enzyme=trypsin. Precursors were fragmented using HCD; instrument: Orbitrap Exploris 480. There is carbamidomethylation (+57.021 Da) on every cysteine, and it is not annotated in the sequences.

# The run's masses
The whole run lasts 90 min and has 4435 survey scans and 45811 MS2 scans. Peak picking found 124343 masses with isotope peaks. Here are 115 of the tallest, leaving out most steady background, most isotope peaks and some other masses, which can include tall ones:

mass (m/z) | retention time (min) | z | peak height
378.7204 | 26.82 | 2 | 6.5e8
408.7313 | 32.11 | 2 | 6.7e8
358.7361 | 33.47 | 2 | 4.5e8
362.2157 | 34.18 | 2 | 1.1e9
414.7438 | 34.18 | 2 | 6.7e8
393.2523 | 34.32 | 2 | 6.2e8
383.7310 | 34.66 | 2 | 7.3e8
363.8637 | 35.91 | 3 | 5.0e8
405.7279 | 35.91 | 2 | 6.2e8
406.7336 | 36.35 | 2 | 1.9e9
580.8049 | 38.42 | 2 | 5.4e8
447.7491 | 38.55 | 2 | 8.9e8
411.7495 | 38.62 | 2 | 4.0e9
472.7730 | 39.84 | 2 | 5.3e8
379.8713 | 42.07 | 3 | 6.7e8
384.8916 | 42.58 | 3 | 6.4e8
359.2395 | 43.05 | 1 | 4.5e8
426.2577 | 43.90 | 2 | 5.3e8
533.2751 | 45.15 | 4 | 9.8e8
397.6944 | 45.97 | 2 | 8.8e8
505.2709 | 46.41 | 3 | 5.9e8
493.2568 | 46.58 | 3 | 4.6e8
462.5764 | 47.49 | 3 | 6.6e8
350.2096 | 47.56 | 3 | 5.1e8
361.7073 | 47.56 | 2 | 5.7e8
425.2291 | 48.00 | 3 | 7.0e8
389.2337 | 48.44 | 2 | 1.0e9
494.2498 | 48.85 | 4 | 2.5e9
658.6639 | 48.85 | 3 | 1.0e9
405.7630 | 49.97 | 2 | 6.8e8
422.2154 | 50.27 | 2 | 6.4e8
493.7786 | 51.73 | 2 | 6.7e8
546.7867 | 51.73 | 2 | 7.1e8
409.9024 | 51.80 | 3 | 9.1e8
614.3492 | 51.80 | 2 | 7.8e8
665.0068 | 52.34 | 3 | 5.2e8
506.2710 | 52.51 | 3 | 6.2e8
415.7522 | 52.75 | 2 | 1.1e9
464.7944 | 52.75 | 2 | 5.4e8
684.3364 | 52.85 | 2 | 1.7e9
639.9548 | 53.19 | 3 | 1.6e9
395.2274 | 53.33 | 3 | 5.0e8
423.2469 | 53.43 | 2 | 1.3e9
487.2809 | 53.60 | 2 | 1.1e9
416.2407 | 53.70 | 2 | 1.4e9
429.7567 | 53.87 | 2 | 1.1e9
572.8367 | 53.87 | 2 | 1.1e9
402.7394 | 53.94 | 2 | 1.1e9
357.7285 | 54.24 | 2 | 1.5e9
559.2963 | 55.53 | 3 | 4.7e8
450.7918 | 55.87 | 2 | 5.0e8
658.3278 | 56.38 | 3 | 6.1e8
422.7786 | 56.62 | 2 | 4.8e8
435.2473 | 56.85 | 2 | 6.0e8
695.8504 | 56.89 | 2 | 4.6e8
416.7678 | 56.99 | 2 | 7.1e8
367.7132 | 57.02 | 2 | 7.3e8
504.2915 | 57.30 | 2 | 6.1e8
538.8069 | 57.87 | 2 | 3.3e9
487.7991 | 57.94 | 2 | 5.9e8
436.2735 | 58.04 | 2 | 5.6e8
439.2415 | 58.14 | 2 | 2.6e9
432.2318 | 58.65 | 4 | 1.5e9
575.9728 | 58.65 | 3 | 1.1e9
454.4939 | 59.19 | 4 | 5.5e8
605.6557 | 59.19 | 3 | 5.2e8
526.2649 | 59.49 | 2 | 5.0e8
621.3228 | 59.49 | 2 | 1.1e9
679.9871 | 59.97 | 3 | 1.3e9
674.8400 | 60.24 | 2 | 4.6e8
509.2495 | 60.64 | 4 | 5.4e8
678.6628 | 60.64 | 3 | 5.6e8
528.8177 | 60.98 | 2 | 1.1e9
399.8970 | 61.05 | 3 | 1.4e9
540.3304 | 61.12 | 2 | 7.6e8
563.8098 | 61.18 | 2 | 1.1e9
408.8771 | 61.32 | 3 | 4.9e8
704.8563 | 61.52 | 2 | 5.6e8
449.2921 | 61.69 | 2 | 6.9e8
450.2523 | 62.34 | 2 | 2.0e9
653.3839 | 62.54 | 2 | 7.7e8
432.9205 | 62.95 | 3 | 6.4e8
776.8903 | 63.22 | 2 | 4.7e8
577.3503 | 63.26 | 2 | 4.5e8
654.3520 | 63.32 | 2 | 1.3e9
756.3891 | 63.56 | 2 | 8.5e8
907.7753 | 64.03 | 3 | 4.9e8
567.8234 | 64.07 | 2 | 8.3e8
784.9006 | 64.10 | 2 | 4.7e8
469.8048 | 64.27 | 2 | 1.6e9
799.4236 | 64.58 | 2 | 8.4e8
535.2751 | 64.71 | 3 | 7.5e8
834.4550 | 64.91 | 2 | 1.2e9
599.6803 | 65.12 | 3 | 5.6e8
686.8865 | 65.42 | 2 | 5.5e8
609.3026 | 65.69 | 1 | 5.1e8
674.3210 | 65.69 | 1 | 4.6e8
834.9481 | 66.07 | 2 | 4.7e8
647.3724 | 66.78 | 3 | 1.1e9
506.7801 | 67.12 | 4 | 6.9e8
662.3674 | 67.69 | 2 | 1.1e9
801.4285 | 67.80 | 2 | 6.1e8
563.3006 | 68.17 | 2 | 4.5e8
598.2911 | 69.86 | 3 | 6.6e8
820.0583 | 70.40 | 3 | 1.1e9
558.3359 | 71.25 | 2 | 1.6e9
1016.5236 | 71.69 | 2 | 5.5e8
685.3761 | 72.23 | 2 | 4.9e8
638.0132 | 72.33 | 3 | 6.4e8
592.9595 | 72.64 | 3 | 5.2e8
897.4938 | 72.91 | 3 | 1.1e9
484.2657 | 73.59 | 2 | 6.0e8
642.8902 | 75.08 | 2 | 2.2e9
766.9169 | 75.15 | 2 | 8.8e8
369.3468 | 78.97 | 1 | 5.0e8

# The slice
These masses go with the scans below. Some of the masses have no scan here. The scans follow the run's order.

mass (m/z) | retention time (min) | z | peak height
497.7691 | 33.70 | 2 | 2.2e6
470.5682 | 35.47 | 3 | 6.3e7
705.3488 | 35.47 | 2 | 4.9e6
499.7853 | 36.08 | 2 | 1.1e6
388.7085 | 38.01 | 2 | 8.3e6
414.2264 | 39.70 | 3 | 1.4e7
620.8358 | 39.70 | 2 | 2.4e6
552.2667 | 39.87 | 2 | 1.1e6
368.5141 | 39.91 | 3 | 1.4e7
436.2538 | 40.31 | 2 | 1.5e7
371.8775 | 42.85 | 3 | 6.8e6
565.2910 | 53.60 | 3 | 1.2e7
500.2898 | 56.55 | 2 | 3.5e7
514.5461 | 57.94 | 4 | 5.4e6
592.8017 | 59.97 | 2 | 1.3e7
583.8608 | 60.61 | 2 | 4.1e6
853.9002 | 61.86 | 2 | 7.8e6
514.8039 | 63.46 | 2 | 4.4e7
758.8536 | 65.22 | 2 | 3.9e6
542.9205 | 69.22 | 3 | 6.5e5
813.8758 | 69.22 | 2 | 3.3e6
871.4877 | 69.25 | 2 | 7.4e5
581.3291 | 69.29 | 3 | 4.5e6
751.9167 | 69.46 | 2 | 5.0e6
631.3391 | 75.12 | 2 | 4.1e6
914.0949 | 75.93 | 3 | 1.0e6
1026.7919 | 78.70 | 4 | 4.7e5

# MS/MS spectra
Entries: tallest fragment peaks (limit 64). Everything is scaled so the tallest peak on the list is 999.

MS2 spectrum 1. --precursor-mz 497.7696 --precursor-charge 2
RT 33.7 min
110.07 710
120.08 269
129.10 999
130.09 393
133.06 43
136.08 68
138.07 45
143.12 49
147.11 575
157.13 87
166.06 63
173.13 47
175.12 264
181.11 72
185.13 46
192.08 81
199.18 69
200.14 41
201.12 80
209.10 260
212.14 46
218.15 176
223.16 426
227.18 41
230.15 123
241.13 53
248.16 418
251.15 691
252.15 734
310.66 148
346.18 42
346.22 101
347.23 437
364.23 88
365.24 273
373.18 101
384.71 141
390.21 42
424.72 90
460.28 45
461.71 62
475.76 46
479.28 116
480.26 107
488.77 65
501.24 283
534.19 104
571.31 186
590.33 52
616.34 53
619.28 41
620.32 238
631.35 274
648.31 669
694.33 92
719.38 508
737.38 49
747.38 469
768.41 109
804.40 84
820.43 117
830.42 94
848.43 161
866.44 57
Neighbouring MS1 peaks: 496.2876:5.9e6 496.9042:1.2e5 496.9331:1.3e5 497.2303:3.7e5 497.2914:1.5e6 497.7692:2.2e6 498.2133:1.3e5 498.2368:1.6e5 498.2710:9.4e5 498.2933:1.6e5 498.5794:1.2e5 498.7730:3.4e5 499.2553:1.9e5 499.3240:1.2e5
Peptide candidates:
* TRDQFVTK [very strong]
Peak labels: 147.11 (y1); 248.16 (y2); 347.23 (y3); 737.38 (y6); 373.18 (b3); 501.24 (b4); 648.31 (b5); 747.38 (b6); 848.43 (b7); 424.72 (b7^2); 129.10 (y1-H2O); 130.09 (y1-NH3); 230.15 (y2-H2O); 241.13 (b2-NH3); 830.42 (b7-H2O); 620.32 (a5); 719.38 (a6); 820.43 (a7); 488.77 (p-H2O^2); 120.08 (imm F)

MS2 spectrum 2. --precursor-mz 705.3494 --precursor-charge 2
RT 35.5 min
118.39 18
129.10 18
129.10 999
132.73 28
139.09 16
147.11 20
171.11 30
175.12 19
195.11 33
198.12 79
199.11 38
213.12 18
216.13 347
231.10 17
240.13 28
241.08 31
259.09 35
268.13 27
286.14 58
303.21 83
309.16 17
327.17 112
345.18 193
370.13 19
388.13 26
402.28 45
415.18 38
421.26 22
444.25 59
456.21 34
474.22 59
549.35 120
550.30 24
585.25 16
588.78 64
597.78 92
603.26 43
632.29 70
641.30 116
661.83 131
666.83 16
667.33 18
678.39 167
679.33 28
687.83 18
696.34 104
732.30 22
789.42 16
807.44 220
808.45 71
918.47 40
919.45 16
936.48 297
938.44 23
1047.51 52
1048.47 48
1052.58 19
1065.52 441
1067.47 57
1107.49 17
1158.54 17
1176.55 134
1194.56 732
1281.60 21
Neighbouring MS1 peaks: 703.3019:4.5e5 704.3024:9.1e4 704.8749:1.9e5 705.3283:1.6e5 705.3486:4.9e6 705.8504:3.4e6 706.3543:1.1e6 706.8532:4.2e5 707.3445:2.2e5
Peptide candidates:
* SKEEEEEFVRK [very strong]
Peak labels: 147.11 (y1); 303.21 (y2); 402.28 (y3); 549.35 (y4); 678.39 (y5); 807.44 (y6); 936.48 (y7); 1065.52 (y8); 1194.56 (y9); 597.78 (y9^2); 661.83 (y10^2); 216.13 (b2); 345.18 (b3); 474.22 (b4); 603.26 (b5); 732.30 (b6); 1107.49 (b9); 632.29 (b10^2); 129.10 (y1-H2O); 789.42 (y6-H2O); 918.47 (y7-H2O); 919.45 (y7-NH3); 1047.51 (y8-H2O); 1176.55 (y9-H2O); 588.78 (y9-H2O^2); 198.12 (b2-H2O); 199.11 (b2-NH3); 327.17 (b3-H2O); 456.21 (b4-H2O); 585.25 (b5-H2O); 696.34 (p-H2O^2); 231.10 (internal EE-CO); 241.08 (internal EE-H2O); 259.09 (internal EE); 370.13 (internal EEE-H2O); 388.13 (internal EEE)

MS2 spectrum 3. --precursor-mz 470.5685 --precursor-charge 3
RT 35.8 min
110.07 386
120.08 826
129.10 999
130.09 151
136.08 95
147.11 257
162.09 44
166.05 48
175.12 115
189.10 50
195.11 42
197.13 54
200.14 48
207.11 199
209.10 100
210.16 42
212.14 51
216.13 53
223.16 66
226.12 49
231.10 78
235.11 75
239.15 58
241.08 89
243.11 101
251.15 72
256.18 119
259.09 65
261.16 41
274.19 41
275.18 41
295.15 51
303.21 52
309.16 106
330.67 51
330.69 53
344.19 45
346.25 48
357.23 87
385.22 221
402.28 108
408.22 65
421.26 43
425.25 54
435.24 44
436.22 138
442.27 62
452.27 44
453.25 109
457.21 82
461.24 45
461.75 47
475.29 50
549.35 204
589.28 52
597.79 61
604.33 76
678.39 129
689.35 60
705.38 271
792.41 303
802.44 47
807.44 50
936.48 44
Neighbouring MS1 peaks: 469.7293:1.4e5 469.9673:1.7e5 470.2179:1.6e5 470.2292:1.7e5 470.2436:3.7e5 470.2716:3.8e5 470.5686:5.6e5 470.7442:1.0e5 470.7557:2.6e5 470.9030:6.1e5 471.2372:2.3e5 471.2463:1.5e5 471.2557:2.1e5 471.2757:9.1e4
The same neutral mass as scan 2, in a different charge state and at about the same time. Recurring here: that scan's y1, y2, y3, y4, y5, y6, y7 and y9^2.
Peptide candidates:
* SKEEEEEFVRK [very strong]
Peak labels: 147.11 (y1); 303.21 (y2); 402.28 (y3); 549.35 (y4); 275.18 (y4^2); 678.39 (y5); 807.44 (y6); 936.48 (y7); 597.79 (y9^2); 216.13 (b2); 129.10 (y1-H2O); 130.09 (y1-NH3); 330.69 (y5-H2O^2); 120.08 (imm F)

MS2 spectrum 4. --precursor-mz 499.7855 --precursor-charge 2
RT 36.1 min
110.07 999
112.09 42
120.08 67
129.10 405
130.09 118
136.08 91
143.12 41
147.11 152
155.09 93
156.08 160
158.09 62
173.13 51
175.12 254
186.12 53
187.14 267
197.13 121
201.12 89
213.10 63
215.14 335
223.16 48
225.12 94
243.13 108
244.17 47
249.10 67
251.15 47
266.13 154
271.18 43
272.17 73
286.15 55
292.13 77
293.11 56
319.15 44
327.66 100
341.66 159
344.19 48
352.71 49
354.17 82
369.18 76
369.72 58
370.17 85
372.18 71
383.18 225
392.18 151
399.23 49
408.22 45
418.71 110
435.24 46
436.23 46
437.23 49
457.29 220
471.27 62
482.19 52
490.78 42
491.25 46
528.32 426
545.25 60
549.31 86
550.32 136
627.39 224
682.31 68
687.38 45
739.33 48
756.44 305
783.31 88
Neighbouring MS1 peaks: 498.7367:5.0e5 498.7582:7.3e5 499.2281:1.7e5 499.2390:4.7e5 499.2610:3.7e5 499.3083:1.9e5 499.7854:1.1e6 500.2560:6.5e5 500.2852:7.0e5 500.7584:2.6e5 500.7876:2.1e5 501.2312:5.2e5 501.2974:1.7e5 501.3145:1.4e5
Peptide candidates:
* EIEVAGKPR [very strong]
Peak labels: 175.12 (y1); 272.17 (y2); 457.29 (y4); 528.32 (y5); 627.39 (y6); 756.44 (y7); 243.13 (b2); 372.18 (b3); 158.09 (y1-NH3); 369.72 (y7-H2O^2); 225.12 (b2-H2O); 354.17 (b3-H2O); 215.14 (a2); 490.78 (p-H2O^2); 112.09 (imm R-NH3)

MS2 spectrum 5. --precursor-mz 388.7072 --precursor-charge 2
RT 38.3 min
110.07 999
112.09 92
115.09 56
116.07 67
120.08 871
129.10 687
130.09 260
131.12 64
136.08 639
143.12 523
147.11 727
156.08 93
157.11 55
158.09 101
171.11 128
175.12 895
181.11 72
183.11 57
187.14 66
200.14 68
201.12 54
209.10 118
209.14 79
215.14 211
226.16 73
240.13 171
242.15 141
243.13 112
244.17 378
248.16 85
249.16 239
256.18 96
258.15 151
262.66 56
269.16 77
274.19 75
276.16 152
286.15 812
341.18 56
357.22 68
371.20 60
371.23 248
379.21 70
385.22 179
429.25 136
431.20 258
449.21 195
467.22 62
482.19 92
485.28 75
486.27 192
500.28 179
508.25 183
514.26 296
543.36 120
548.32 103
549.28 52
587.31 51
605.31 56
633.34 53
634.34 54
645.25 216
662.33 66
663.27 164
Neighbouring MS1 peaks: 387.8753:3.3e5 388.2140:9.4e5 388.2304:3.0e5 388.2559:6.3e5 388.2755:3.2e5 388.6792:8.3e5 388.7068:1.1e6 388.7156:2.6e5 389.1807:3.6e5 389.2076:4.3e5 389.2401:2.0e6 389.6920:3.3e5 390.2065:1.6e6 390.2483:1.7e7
Peptide candidates: no peptide assigned

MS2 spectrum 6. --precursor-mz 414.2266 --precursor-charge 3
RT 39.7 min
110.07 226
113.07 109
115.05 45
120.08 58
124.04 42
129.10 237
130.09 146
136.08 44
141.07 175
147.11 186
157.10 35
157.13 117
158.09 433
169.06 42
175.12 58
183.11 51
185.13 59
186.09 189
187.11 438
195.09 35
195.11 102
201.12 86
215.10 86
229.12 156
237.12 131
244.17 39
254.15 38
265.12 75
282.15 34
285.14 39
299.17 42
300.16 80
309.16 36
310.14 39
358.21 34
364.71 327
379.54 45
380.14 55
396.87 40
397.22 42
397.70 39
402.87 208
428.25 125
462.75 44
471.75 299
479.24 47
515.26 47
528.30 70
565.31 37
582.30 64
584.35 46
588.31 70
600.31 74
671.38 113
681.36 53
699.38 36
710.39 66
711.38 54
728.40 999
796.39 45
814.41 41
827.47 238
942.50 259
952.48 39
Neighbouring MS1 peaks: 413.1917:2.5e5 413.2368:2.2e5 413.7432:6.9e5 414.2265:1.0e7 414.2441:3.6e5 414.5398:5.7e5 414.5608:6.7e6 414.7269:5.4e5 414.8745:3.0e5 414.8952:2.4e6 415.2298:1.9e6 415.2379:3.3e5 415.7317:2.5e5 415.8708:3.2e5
Peptide candidates:
* NALDVGSRPPSK [very strong]
Peak labels: 147.11 (y1); 428.25 (y4); 584.35 (y5); 671.38 (y6); 728.40 (y7); 364.71 (y7^2); 827.47 (y8); 942.50 (y9); 471.75 (y9^2); 528.30 (y10^2); 186.09 (b2); 299.17 (b3); 129.10 (y1-H2O); 130.09 (y1-NH3); 157.10 (y3-H2O^2); 710.39 (y7-H2O); 711.38 (y7-NH3); 462.75 (y9-H2O^2); 169.06 (b2-NH3); 282.15 (b3-NH3); 796.39 (b8-NH3); 158.09 (a2); 157.13 (internal AL-CO); 185.13 (internal AL); 187.11 (internal DV-CO); 195.11 (internal PP); 201.12 (internal LD-CO); 215.10 (internal DV); 229.12 (internal LD); 300.16 (internal ALD)

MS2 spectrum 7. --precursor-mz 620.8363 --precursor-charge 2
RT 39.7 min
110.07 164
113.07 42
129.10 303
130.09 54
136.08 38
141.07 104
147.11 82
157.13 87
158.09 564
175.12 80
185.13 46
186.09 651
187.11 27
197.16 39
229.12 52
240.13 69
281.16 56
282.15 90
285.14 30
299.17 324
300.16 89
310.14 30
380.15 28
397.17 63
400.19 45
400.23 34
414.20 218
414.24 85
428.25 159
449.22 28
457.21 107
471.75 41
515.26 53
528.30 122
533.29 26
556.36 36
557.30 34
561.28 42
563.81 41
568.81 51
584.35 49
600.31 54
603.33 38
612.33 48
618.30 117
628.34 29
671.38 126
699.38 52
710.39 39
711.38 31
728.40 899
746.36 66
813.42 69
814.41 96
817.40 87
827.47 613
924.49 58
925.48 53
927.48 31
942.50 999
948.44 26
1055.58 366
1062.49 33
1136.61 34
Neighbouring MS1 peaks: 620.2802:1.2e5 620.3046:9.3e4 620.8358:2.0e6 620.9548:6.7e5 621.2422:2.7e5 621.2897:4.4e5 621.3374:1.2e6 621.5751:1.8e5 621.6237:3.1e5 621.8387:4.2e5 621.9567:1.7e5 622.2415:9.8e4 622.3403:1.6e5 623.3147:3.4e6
The same neutral mass as scan 6, in a different charge state and at about the same time. Recurring here: scan 6's y4, y5, y6, y7, y8, y9, y9^2 and y10^2.
Peptide candidates:
* NALDVGSRPPSK [very strong]
Peak labels: 147.11 (y1); 428.25 (y4); 584.35 (y5); 671.38 (y6); 728.40 (y7); 827.47 (y8); 414.24 (y8^2); 942.50 (y9); 471.75 (y9^2); 1055.58 (y10); 528.30 (y10^2); 563.81 (y11^2); 186.09 (b2); 299.17 (b3); 414.20 (b4); 813.42 (b8); 129.10 (y1-H2O); 130.09 (y1-NH3); 710.39 (y7-H2O); 711.38 (y7-NH3); 924.49 (y9-H2O); 925.48 (y9-NH3); 281.16 (b3-H2O); 282.15 (b3-NH3); 397.17 (b4-NH3); 158.09 (a2); 612.33 (p-NH3^2); 157.13 (internal AL-CO); 185.13 (internal AL); 229.12 (internal LD); 300.16 (internal ALD); 400.23 (internal VGSR)

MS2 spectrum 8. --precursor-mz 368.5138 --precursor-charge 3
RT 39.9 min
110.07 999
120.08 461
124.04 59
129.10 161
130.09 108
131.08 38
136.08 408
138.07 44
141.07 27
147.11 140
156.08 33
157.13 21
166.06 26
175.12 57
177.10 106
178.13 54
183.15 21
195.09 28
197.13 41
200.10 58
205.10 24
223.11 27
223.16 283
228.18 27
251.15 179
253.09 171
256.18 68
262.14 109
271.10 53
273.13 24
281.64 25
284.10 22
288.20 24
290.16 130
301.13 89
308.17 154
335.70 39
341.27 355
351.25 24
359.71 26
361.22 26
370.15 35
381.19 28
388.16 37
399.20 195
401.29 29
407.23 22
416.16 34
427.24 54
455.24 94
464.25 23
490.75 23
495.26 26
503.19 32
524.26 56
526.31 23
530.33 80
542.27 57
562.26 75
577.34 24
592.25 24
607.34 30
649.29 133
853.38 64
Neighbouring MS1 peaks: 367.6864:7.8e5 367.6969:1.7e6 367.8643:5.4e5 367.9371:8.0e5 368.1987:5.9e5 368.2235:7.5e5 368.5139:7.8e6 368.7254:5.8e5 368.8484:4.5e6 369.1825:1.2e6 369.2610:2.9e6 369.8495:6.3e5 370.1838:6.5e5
Peptide candidates:
* HIGFSYHDK [very strong]
Peak labels: 147.11 (y1); 262.14 (y2); 399.20 (y3); 200.10 (y3^2); 562.26 (y4); 281.64 (y4^2); 649.29 (y5); 853.38 (y7); 251.15 (b2); 308.17 (b3); 455.24 (b4); 542.27 (b5); 129.10 (y1-H2O); 130.09 (y1-NH3); 381.19 (y3-H2O); 290.16 (b3-H2O); 524.26 (b5-H2O); 223.16 (a2); 427.24 (a4); 177.10 (internal GF-CO); 205.10 (internal GF); 253.09 (internal HD); 273.13 (internal YH-CO); 301.13 (internal YH); 370.15 (internal SYH-H2O); 388.16 (internal SYH); 416.16 (internal YHD); 503.19 (internal SYHD); 110.07 (imm H); 120.08 (imm F); 136.08 (imm Y)

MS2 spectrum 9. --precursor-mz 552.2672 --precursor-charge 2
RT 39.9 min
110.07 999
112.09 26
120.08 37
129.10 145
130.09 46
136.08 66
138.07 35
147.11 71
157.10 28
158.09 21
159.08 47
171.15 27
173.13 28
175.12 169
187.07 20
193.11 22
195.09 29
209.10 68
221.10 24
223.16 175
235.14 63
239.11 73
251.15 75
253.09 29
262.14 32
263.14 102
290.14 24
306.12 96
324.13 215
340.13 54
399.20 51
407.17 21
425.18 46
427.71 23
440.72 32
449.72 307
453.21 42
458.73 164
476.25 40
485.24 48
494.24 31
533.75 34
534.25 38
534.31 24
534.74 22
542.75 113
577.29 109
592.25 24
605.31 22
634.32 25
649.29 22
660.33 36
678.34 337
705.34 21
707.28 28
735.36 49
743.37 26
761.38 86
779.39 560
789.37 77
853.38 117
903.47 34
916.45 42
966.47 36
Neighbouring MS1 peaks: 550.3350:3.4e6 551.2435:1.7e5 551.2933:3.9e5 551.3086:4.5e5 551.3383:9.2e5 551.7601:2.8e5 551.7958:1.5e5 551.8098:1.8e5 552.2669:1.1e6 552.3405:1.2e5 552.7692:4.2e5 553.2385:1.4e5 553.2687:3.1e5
The same neutral mass as scan 8, at another charge and at about the same time. The peaks in common include that scan's b2, y1, y2, y3, y5 and y7.
Peptide candidates:
* HIGFSYHDK [very strong]
Peak labels: 147.11 (y1); 262.14 (y2); 399.20 (y3); 649.29 (y5); 853.38 (y7); 966.47 (y8); 251.15 (b2); 705.34 (b6); 129.10 (y1-H2O); 130.09 (y1-NH3); 223.16 (a2); 110.07 (imm H); 120.08 (imm F); 136.08 (imm Y)

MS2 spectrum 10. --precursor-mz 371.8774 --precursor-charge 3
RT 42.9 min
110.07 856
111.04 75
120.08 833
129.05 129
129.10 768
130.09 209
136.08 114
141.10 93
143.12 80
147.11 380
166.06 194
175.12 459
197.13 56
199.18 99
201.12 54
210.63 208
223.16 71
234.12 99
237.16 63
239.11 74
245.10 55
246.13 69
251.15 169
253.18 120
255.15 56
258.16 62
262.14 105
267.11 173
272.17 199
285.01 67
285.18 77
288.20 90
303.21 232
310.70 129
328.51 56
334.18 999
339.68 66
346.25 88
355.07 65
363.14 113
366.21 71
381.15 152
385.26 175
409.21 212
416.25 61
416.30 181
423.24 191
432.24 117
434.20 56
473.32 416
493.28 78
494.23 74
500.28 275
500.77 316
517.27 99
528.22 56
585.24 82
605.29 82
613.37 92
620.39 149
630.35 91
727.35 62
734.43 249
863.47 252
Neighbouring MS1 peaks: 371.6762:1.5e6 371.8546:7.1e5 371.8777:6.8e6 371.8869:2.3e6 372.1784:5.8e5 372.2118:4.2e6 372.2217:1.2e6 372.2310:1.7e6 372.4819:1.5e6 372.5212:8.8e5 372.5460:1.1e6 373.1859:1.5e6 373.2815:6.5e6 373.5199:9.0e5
Peptide candidates:
* IHENFGLKR [very strong]
Peak labels: 175.12 (y1); 303.21 (y2); 416.30 (y3); 473.32 (y4); 237.16 (y4^2); 620.39 (y5); 310.70 (y5^2); 734.43 (y6); 863.47 (y7); 432.24 (y7^2); 500.77 (y8^2); 334.18 (y8^3); 251.15 (b2); 494.23 (b4); 423.24 (y7-H2O^2); 223.16 (a2); 239.11 (internal HE-CO); 267.11 (internal HE); 363.14 (internal HEN-H2O); 381.15 (internal HEN); 528.22 (internal HENF); 110.07 (imm H); 120.08 (imm F)

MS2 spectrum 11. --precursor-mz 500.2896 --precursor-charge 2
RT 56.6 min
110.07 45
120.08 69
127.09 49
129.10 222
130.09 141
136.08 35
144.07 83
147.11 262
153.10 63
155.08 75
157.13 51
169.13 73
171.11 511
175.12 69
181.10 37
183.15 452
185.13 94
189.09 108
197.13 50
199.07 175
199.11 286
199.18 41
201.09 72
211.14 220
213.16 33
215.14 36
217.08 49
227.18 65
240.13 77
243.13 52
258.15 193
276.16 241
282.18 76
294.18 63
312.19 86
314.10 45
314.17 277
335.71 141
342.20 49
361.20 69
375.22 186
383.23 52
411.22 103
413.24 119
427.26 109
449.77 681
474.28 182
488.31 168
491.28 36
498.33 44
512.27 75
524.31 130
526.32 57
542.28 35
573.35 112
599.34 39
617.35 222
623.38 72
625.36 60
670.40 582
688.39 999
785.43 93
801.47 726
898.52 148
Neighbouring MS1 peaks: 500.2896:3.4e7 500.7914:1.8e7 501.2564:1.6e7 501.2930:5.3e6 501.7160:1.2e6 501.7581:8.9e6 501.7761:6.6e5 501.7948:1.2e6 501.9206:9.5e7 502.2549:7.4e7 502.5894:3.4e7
Peptide candidates:
* TPLAELVEK [very strong]
Peak labels: 147.11 (y1); 276.16 (y2); 375.22 (y3); 488.31 (y4); 617.35 (y5); 688.39 (y6); 801.47 (y7); 898.52 (y8); 449.77 (y8^2); 199.11 (b2); 312.19 (b3); 383.23 (b4); 512.27 (b5); 625.36 (b6); 129.10 (y1-H2O); 130.09 (y1-NH3); 258.15 (y2-H2O); 599.34 (y5-H2O); 181.10 (b2-H2O); 294.18 (b3-H2O); 171.11 (a2); 491.28 (p-H2O^2); 157.13 (internal LA-CO); 183.15 (internal PL-CO); 185.13 (internal LA); 201.09 (internal AE); 211.14 (internal PL); 213.16 (internal LV); 215.14 (internal EL-CO); 243.13 (internal EL); 282.18 (internal PLA); 314.17 (internal LAE); 342.20 (internal ELV); 411.22 (internal PLAE); 413.24 (internal AELV); 427.26 (internal LAEL); 524.31 (internal PLAEL); 623.38 (internal PLAELV)
Probable second peptide in the scan: DTDPVIWR [z=2] - 175.12 (y1); 217.08 (b2); 361.20 (y2); 474.28 (y3); 573.35 (y4); 670.40 (y5); 785.43 (y6)

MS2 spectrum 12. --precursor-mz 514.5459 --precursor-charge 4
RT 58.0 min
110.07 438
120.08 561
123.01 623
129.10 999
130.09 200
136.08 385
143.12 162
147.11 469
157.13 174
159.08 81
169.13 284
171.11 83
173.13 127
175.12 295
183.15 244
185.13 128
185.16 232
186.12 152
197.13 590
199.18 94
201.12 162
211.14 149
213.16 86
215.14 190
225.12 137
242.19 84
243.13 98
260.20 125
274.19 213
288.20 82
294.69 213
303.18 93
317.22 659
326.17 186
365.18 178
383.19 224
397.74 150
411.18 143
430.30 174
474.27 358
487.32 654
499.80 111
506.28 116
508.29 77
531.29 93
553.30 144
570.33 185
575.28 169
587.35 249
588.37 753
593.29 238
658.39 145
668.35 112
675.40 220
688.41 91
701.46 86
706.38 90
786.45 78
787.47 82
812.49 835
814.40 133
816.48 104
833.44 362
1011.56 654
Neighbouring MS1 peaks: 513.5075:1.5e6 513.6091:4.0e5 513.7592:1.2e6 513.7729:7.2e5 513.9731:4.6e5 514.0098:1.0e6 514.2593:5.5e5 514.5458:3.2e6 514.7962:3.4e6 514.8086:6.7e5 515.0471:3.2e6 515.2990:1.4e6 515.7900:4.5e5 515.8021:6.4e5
Peptide candidates:
* TKFDTLPLKPQQAIAEVR [very strong]
Peak labels: 175.12 (y1); 274.19 (y2); 474.27 (y4); 587.35 (y5); 658.39 (y6); 786.45 (y7); 1011.56 (y9); 506.28 (y9^2); 570.33 (y10^2); 675.40 (y12^2); 593.29 (b5); 706.38 (b6); 575.28 (b5-H2O); 120.08 (imm F)

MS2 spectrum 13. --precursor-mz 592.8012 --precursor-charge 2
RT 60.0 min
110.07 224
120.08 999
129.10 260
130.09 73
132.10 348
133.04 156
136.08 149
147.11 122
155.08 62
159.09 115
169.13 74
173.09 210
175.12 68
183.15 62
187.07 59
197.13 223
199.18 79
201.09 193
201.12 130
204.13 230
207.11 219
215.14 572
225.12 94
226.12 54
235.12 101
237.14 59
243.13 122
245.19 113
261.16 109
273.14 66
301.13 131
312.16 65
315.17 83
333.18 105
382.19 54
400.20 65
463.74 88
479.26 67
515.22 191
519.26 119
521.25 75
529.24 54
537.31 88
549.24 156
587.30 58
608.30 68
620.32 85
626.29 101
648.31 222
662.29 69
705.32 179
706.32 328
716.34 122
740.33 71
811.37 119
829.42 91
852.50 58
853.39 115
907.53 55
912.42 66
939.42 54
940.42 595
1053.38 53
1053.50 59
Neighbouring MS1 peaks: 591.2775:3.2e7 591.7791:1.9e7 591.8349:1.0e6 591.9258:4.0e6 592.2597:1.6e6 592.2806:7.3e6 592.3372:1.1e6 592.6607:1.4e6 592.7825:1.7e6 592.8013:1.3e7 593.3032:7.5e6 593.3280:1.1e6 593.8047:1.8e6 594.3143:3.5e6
Peptide candidates:
* AENPHVYELL [very strong]
Peak labels: 132.10 (y1); 245.19 (y2); 201.09 (b2); 549.24 (b5); 648.31 (b6); 811.37 (b7); 940.42 (b8); 1053.50 (b9); 173.09 (a2); 521.25 (a5); 620.32 (a6); 912.42 (a8); 400.20 (internal HVY); 529.24 (internal HVYE); 626.29 (internal PHVYE); 110.07 (imm H); 136.08 (imm Y)

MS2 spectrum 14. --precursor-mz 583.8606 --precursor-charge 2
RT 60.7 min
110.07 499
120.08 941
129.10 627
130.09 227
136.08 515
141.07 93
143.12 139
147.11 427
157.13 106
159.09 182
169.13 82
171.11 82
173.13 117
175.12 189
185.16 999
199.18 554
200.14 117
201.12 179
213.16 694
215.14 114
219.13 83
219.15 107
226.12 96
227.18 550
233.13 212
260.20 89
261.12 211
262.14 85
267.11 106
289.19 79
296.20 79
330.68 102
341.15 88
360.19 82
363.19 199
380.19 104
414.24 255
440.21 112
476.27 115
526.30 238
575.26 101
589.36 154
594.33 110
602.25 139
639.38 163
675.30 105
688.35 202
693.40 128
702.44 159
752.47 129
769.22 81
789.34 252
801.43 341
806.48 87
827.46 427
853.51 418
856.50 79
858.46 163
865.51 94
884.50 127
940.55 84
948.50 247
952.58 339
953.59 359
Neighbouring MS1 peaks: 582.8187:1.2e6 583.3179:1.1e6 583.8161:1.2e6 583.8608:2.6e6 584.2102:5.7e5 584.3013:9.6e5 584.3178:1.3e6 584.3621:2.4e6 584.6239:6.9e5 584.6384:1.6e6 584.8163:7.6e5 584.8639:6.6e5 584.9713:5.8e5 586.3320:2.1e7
Peptide candidates:
* ILLPQDVVAAK [moderate]
Peak labels: 147.11 (y1); 289.19 (y3); 827.46 (y8); 414.24 (y8^2); 940.55 (y9); 227.18 (b2); 129.10 (y1-H2O); 130.09 (y1-NH3); 200.14 (y2-H2O); 201.12 (y2-NH3); 199.18 (a2)

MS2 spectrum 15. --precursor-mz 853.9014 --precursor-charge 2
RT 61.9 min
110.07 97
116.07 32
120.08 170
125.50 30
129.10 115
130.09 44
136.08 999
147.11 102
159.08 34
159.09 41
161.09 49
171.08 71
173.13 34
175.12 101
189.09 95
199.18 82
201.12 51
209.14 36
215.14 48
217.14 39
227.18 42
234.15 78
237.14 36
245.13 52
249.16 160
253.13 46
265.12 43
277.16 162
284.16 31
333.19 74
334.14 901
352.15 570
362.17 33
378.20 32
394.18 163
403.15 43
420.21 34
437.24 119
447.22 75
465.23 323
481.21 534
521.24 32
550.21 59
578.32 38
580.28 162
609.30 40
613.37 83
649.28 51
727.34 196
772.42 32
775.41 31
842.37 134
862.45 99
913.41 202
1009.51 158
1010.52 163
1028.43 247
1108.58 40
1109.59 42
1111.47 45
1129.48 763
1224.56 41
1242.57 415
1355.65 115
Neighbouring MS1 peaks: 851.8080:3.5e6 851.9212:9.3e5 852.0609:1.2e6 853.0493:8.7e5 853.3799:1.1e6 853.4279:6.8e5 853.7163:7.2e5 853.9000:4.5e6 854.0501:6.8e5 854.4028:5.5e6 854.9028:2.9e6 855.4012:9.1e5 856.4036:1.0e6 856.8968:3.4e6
Peptide candidates:
* STYLITDADFVSCSK [very strong]
Peak labels: 147.11 (y1); 234.15 (y2); 394.18 (y3); 481.21 (y4); 580.28 (y5); 727.34 (y6); 842.37 (y7); 913.41 (y8); 1028.43 (y9); 1129.48 (y10); 1242.57 (y11); 1355.65 (y12); 189.09 (b2); 352.15 (b3); 465.23 (b4); 578.32 (b5); 129.10 (y1-H2O); 130.09 (y1-NH3); 1111.47 (y10-H2O); 1224.56 (y11-H2O); 171.08 (b2-H2O); 334.14 (b3-H2O); 447.22 (b4-H2O); 161.09 (a2); 437.24 (a4); 199.18 (internal LI-CO); 215.14 (internal IT); 227.18 (internal LI); 249.16 (internal YL-CO); 265.12 (internal TY); 277.16 (internal YL); 362.17 (internal DFV); 378.20 (internal TYL); 403.15 (internal TDAD); 120.08 (imm F); 136.08 (imm Y)

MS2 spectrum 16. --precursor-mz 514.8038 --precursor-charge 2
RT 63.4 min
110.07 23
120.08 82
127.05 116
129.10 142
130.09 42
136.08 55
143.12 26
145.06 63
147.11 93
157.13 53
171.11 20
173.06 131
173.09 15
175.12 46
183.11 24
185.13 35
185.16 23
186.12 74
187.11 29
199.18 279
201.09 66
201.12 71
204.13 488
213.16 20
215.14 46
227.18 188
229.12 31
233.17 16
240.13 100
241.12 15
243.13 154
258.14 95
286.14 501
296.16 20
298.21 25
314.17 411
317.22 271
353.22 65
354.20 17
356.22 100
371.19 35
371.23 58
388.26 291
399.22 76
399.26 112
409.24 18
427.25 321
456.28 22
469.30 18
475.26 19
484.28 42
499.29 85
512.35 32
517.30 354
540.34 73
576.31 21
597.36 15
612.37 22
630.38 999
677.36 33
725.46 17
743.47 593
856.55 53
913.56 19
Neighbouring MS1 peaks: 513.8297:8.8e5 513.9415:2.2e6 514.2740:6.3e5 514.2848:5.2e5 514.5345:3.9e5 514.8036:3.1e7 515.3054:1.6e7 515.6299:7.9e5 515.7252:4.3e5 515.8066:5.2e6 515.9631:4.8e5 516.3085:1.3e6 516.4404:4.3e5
Peptide candidates:
* GDIILEAIGK [very strong]
Peak labels: 147.11 (y1); 204.13 (y2); 317.22 (y3); 388.26 (y4); 517.30 (y5); 630.38 (y6); 743.47 (y7); 856.55 (y8); 173.06 (b2); 286.14 (b3); 399.22 (b4); 129.10 (y1-H2O); 130.09 (y1-NH3); 186.12 (y2-H2O); 187.11 (y2-NH3); 371.23 (y4-NH3); 499.29 (y5-H2O); 612.37 (y6-H2O); 725.46 (y7-H2O); 145.06 (a2); 258.14 (a3); 143.12 (internal IG-CO); 157.13 (internal AI-CO); 171.11 (internal IG); 173.09 (internal EA-CO); 185.13 (internal AI); 199.18 (internal II-CO); 201.09 (internal EA); 201.12 (internal DI-CO); 215.14 (internal LE-CO); 227.18 (internal II); 229.12 (internal DI); 243.13 (internal LE); 296.16 (internal LEA-H2O); 314.17 (internal LEA); 356.22 (internal ILE); 371.19 (internal EAIG); 427.25 (internal ILEA); 469.30 (internal IILE)
Probable second peptide in the scan: VLVVEDVITTGGSVR [z=3] - 175.12 (y1); 213.16 (b2); 475.26 (y5); 540.34 (b5); 576.31 (y6); 677.36 (y7)

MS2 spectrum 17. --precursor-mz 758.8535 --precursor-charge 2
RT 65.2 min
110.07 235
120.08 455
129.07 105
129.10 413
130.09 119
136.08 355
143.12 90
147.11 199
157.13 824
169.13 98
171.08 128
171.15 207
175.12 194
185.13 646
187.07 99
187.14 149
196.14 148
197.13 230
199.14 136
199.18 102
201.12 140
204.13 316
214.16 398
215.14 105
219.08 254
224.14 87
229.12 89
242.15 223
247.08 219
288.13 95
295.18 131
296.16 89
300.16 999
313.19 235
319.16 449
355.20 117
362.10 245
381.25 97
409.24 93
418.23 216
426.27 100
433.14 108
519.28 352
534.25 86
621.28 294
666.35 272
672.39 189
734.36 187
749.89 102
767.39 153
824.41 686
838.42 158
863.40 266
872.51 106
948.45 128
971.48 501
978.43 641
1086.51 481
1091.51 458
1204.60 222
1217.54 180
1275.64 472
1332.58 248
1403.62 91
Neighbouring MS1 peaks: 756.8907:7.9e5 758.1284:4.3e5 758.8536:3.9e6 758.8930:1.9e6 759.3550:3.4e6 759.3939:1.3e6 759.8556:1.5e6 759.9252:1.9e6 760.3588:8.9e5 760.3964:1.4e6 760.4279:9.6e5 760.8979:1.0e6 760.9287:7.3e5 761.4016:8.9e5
Peptide candidates:
* LADMDFGTFTVDGK [very strong]
Peak labels: 147.11 (y1); 204.13 (y2); 319.16 (y3); 418.23 (y4); 519.28 (y5); 666.35 (y6); 767.39 (y7); 824.41 (y8); 971.48 (y9); 1086.51 (y10); 1217.54 (y11); 1332.58 (y12); 1403.62 (y13); 185.13 (b2); 300.16 (b3); 129.10 (y1-H2O); 130.09 (y1-NH3); 157.13 (a2); 187.07 (internal AD); 201.12 (internal TV); 219.08 (internal DM-CO); 247.08 (internal DM); 362.10 (internal DMD); 433.14 (internal ADMD); 120.08 (imm F)
Probable second peptide in the scan: QIALIDEISGGNMR [z=2] - 175.12 (y1); 242.15 (b2); 313.19 (b3); 426.27 (b4); 534.25 (y5); 621.28 (y6); 734.36 (y7); 863.40 (y8); 978.43 (y9); 1091.51 (y10); 1204.60 (y11); 1275.64 (y12)

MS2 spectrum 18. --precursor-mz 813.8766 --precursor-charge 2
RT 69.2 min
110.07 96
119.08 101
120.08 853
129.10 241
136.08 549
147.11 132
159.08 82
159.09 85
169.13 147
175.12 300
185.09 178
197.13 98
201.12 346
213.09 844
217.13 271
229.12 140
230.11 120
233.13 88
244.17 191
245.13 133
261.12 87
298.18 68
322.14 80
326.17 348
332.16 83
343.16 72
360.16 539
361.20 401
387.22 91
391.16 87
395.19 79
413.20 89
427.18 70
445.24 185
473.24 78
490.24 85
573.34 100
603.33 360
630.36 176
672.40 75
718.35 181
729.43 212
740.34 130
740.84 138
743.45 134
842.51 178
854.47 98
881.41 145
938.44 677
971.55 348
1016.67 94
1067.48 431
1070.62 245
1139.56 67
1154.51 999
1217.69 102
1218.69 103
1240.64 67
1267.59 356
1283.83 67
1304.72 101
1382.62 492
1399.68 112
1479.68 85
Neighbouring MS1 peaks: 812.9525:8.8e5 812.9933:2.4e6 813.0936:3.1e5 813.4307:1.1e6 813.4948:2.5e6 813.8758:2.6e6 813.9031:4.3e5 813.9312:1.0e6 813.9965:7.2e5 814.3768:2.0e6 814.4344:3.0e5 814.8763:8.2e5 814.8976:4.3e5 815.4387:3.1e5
Peptide candidates:
* FPDLSEGYDLEWR [very strong]
Peak labels: 175.12 (y1); 361.20 (y2); 490.24 (y3); 603.33 (y4); 718.35 (y5); 881.41 (y6); 938.44 (y7); 1067.48 (y8); 1154.51 (y9); 1267.59 (y10); 1382.62 (y11); 1479.68 (y12); 740.34 (y12^2); 245.13 (b2); 360.16 (b3); 473.24 (b4); 217.13 (a2); 332.16 (a3); 445.24 (a4); 185.09 (internal PD-CO); 201.12 (internal LS); 213.09 (internal PD); 229.12 (internal DL); 326.17 (internal PDL); 413.20 (internal PDLS); 120.08 (imm F); 136.08 (imm Y); 159.09 (imm W); 740.84 (y12^2 iso1)

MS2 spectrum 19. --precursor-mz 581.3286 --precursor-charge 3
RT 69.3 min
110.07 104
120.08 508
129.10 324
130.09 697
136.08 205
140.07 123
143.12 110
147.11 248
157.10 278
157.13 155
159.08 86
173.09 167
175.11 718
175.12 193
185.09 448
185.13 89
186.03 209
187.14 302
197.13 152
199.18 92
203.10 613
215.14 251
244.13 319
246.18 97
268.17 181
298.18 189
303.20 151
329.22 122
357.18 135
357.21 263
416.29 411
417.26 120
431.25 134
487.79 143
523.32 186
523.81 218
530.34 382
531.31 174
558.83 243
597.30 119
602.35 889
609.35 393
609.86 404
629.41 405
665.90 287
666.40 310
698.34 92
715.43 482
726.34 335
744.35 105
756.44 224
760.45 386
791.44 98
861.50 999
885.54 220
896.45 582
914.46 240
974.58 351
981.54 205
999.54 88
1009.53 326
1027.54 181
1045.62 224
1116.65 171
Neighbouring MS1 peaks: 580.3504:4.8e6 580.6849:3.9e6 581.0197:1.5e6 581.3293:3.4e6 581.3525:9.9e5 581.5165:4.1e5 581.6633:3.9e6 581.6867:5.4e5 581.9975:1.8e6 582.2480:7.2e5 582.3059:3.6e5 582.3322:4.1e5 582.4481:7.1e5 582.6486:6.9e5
Peptide candidates:
* ETLDREIGLIADLGVK [very strong]
Peak labels: 147.11 (y1); 246.18 (y2); 303.20 (y3); 416.29 (y4); 602.35 (y6); 715.43 (y7); 885.54 (y9); 756.44 (y14^2); 744.35 (b6); 914.46 (b8); 1027.54 (b9); 129.10 (y1-H2O); 130.09 (y1-NH3); 597.30 (b5-H2O); 726.34 (b6-H2O); 896.45 (b8-H2O); 1009.53 (b9-H2O); 203.10 (a2); 999.54 (a9); 357.18 (internal ADLG)

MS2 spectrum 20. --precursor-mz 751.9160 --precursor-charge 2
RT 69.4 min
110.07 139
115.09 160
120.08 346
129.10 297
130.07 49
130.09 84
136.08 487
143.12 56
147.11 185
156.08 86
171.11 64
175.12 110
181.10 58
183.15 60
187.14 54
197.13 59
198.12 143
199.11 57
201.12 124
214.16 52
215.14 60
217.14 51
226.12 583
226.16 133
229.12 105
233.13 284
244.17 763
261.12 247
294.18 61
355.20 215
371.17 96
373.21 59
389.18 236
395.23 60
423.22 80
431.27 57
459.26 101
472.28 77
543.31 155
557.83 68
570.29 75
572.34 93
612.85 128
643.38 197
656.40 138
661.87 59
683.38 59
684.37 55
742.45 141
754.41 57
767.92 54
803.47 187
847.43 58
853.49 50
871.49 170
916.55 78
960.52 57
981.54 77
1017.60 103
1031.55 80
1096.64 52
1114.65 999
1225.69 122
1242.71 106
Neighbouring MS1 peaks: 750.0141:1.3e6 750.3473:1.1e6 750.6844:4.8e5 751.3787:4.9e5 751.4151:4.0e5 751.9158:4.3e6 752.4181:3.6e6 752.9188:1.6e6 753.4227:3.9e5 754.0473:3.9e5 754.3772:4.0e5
Peptide candidates:
* YPQPTLFLAVEPK [very strong]
Peak labels: 147.11 (y1); 244.17 (y2); 373.21 (y3); 472.28 (y4); 543.31 (y5); 656.40 (y6); 803.47 (y7); 916.55 (y8); 1017.60 (y9); 1114.65 (y10); 557.83 (y10^2); 1242.71 (y11); 261.12 (b2); 389.18 (b3); 847.43 (b7); 960.52 (b8); 1031.55 (b9); 129.10 (y1-H2O); 130.09 (y1-NH3); 226.16 (y2-H2O); 355.20 (y3-H2O); 1096.64 (y10-H2O); 1225.69 (y11-NH3); 612.85 (y11-H2O^2); 661.87 (y12-NH3^2); 371.17 (b3-H2O); 233.13 (a2); 143.12 (internal AV-CO); 171.11 (internal AV); 181.10 (internal PT-H2O); 187.14 (internal TL-CO); 197.13 (internal TL-H2O); 198.12 (internal PQ-CO); 199.11 (internal PT); 201.12 (internal VE-CO); 215.14 (internal TL); 226.12 (internal PQ); 229.12 (internal VE); 431.27 (internal FLAV); 459.26 (internal PTLF); 572.34 (internal PTLFL); 643.38 (internal PTLFLA); 684.37 (internal PQPTLF); 120.08 (imm F); 136.08 (imm Y)

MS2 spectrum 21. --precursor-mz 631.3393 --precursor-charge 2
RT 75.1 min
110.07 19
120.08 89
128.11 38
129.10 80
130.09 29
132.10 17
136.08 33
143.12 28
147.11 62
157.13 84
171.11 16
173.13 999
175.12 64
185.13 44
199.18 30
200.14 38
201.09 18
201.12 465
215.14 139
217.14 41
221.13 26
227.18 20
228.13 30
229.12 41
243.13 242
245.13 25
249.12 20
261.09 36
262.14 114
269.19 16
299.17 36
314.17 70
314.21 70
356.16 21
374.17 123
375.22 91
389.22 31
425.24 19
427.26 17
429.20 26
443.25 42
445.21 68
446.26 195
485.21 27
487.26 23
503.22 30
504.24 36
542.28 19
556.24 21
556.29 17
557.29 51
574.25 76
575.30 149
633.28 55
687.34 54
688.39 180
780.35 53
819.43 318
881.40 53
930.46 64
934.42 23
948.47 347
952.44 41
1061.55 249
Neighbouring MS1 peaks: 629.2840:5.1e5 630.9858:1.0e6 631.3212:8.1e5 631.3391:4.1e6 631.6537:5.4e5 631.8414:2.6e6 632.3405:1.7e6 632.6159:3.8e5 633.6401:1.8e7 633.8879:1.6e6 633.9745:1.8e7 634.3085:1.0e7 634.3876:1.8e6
Peptide candidates:
* SIIEMIEALDK [very strong]
Peak labels: 147.11 (y1); 262.14 (y2); 375.22 (y3); 446.26 (y4); 575.30 (y5); 688.39 (y6); 819.43 (y7); 948.47 (y8); 1061.55 (y9); 201.12 (b2); 314.21 (b3); 443.25 (b4); 129.10 (y1-H2O); 130.09 (y1-NH3); 557.29 (y5-H2O); 930.46 (y8-H2O); 425.24 (b4-H2O); 173.13 (a2); 157.13 (internal AL-CO); 185.13 (internal AL); 199.18 (internal II-CO); 201.09 (internal EA); 215.14 (internal IE-CO); 217.14 (internal MI-CO); 227.18 (internal II); 229.12 (internal LD); 243.13 (internal IE); 245.13 (internal MI); 261.09 (internal EM); 314.17 (internal IEA); 356.16 (internal IEM-H2O); 374.17 (internal IEM); 427.26 (internal IEAL); 429.20 (internal EALD); 445.21 (internal MIEA); 487.26 (internal IIEM); 503.22 (internal EMIE)

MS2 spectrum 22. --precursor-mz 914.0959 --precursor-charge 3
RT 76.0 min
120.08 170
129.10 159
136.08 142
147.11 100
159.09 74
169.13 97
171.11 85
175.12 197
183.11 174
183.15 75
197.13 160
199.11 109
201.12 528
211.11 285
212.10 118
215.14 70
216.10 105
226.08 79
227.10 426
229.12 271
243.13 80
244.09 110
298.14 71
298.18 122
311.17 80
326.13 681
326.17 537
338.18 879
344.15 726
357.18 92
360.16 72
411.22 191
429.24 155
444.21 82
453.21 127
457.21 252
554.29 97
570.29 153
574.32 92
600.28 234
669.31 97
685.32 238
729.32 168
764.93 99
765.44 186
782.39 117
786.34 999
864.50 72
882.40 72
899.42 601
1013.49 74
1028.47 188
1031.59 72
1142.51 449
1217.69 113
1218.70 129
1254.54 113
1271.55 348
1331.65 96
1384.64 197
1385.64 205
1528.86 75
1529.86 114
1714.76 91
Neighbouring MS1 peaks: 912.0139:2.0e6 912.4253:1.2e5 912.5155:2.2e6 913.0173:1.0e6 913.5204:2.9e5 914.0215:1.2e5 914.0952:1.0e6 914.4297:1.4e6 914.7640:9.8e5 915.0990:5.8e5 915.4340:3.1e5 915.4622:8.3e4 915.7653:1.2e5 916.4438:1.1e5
Peptide candidates:
* EVDIPEVMIDSQLENELGEFDYR [very strong]
Peak labels: 175.12 (y1); 338.18 (y2); 453.21 (y3); 600.28 (y4); 729.32 (y5); 786.34 (y6); 899.42 (y7); 1028.47 (y8); 1142.51 (y9); 1271.55 (y10); 1384.64 (y11); 1714.76 (y14); 229.12 (b2); 344.15 (b3); 554.29 (b5); 782.39 (b7); 882.40 (y7-NH3); 1254.54 (y10-NH3); 211.11 (b2-H2O); 326.13 (b3-H2O); 201.12 (a2); 171.11 (internal LG); 199.11 (internal PE-CO); 215.14 (internal LE-CO); 216.10 (internal SQ); 226.08 (internal EN-H2O); 227.10 (internal PE); 243.13 (internal LE); 244.09 (internal EN); 326.17 (internal DIP); 357.18 (internal LEN); 360.16 (internal EVM); 444.21 (internal IDSQ); 570.29 (internal PEVMI); 685.32 (internal PEVMID); 120.08 (imm F); 136.08 (imm Y); 1385.64 (y11 iso1)

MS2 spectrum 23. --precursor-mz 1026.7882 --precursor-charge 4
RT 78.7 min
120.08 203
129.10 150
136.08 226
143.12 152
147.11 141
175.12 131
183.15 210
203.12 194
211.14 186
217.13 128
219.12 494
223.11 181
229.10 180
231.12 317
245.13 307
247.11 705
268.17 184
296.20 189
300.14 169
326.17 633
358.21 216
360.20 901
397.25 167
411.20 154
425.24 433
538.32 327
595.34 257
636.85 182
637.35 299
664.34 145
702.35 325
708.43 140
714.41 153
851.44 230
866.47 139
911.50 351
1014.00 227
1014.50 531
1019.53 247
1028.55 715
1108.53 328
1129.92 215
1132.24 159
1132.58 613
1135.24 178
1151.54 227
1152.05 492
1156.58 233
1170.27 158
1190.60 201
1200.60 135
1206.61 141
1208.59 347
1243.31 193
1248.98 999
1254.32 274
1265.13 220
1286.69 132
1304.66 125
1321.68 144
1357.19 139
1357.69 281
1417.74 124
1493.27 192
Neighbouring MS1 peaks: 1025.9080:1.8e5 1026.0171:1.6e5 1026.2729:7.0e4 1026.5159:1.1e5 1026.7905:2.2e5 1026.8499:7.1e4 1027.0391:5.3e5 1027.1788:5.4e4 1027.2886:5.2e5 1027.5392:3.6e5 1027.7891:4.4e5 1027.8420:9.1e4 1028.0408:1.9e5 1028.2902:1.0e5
Peptide candidates:
* GIPLDVLPGANAGLTALLLSGMPN[Deamidated]DHFLFHGFLPSQSGAR with an M+2 precursor [strong]
Peak labels: 175.12 (y1); 702.35 (y7); 1019.53 (y10); 1156.58 (y11); 1014.50 (y18^2); 1108.53 (y20^2); 1152.05 (y21^2); 1208.59 (y22^2); 1265.13 (y23^2); 1321.68 (y24^2); 1357.19 (y25^2); 1132.24 (y33^3); 268.17 (b3); 595.34 (b6); 708.43 (b7); 1028.55 (b30^3); 143.12 (a2); 326.17 (internal PLD); 358.21 (internal FLP); 411.20 (internal PGANA); 425.24 (internal PLDV); 538.32 (internal PLDVL); 120.08 (imm F); 1132.58 (y33^3 iso1); 1357.69 (y25^2 iso1)

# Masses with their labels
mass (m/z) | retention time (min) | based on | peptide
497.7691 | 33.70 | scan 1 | TRDQFVTK
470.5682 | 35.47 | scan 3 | SKEEEEEFVRK
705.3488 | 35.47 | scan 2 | SKEEEEEFVRK
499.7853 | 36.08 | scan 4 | EIEVAGKPR
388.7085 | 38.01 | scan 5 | not assigned
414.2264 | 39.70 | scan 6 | NALDVGSRPPSK
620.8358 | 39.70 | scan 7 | NALDVGSRPPSK
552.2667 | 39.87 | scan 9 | HIGFSYHDK
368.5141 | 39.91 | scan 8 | HIGFSYHDK
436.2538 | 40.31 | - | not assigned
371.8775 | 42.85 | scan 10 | IHENFGLKR
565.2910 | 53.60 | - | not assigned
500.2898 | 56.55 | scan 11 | TPLAELVEK
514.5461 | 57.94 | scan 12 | TKFDTLPLKPQQAIAEVR
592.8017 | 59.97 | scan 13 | AENPHVYELL
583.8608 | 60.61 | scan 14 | ILLPQDVVAAK (uncertain)
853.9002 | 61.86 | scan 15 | STYLITDADFVSCSK
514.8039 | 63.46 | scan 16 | GDIILEAIGK
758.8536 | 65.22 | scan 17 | LADMDFGTFTVDGK
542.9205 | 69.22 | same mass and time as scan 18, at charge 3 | FPDLSEGYDLEWR
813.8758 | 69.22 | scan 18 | FPDLSEGYDLEWR
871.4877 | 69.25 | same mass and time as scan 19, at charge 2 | ETLDREIGLIADLGVK
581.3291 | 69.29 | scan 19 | ETLDREIGLIADLGVK
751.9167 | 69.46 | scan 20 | YPQPTLFLAVEPK
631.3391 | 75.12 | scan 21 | SIIEMIEALDK
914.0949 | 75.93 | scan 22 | EVDIPEVMIDSQLENELGEFDYR
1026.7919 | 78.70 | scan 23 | GIPLDVLPGANAGLTALLLSGMPN[Deamidated]DHFLFHGFLPSQSGAR with an M+2 precursor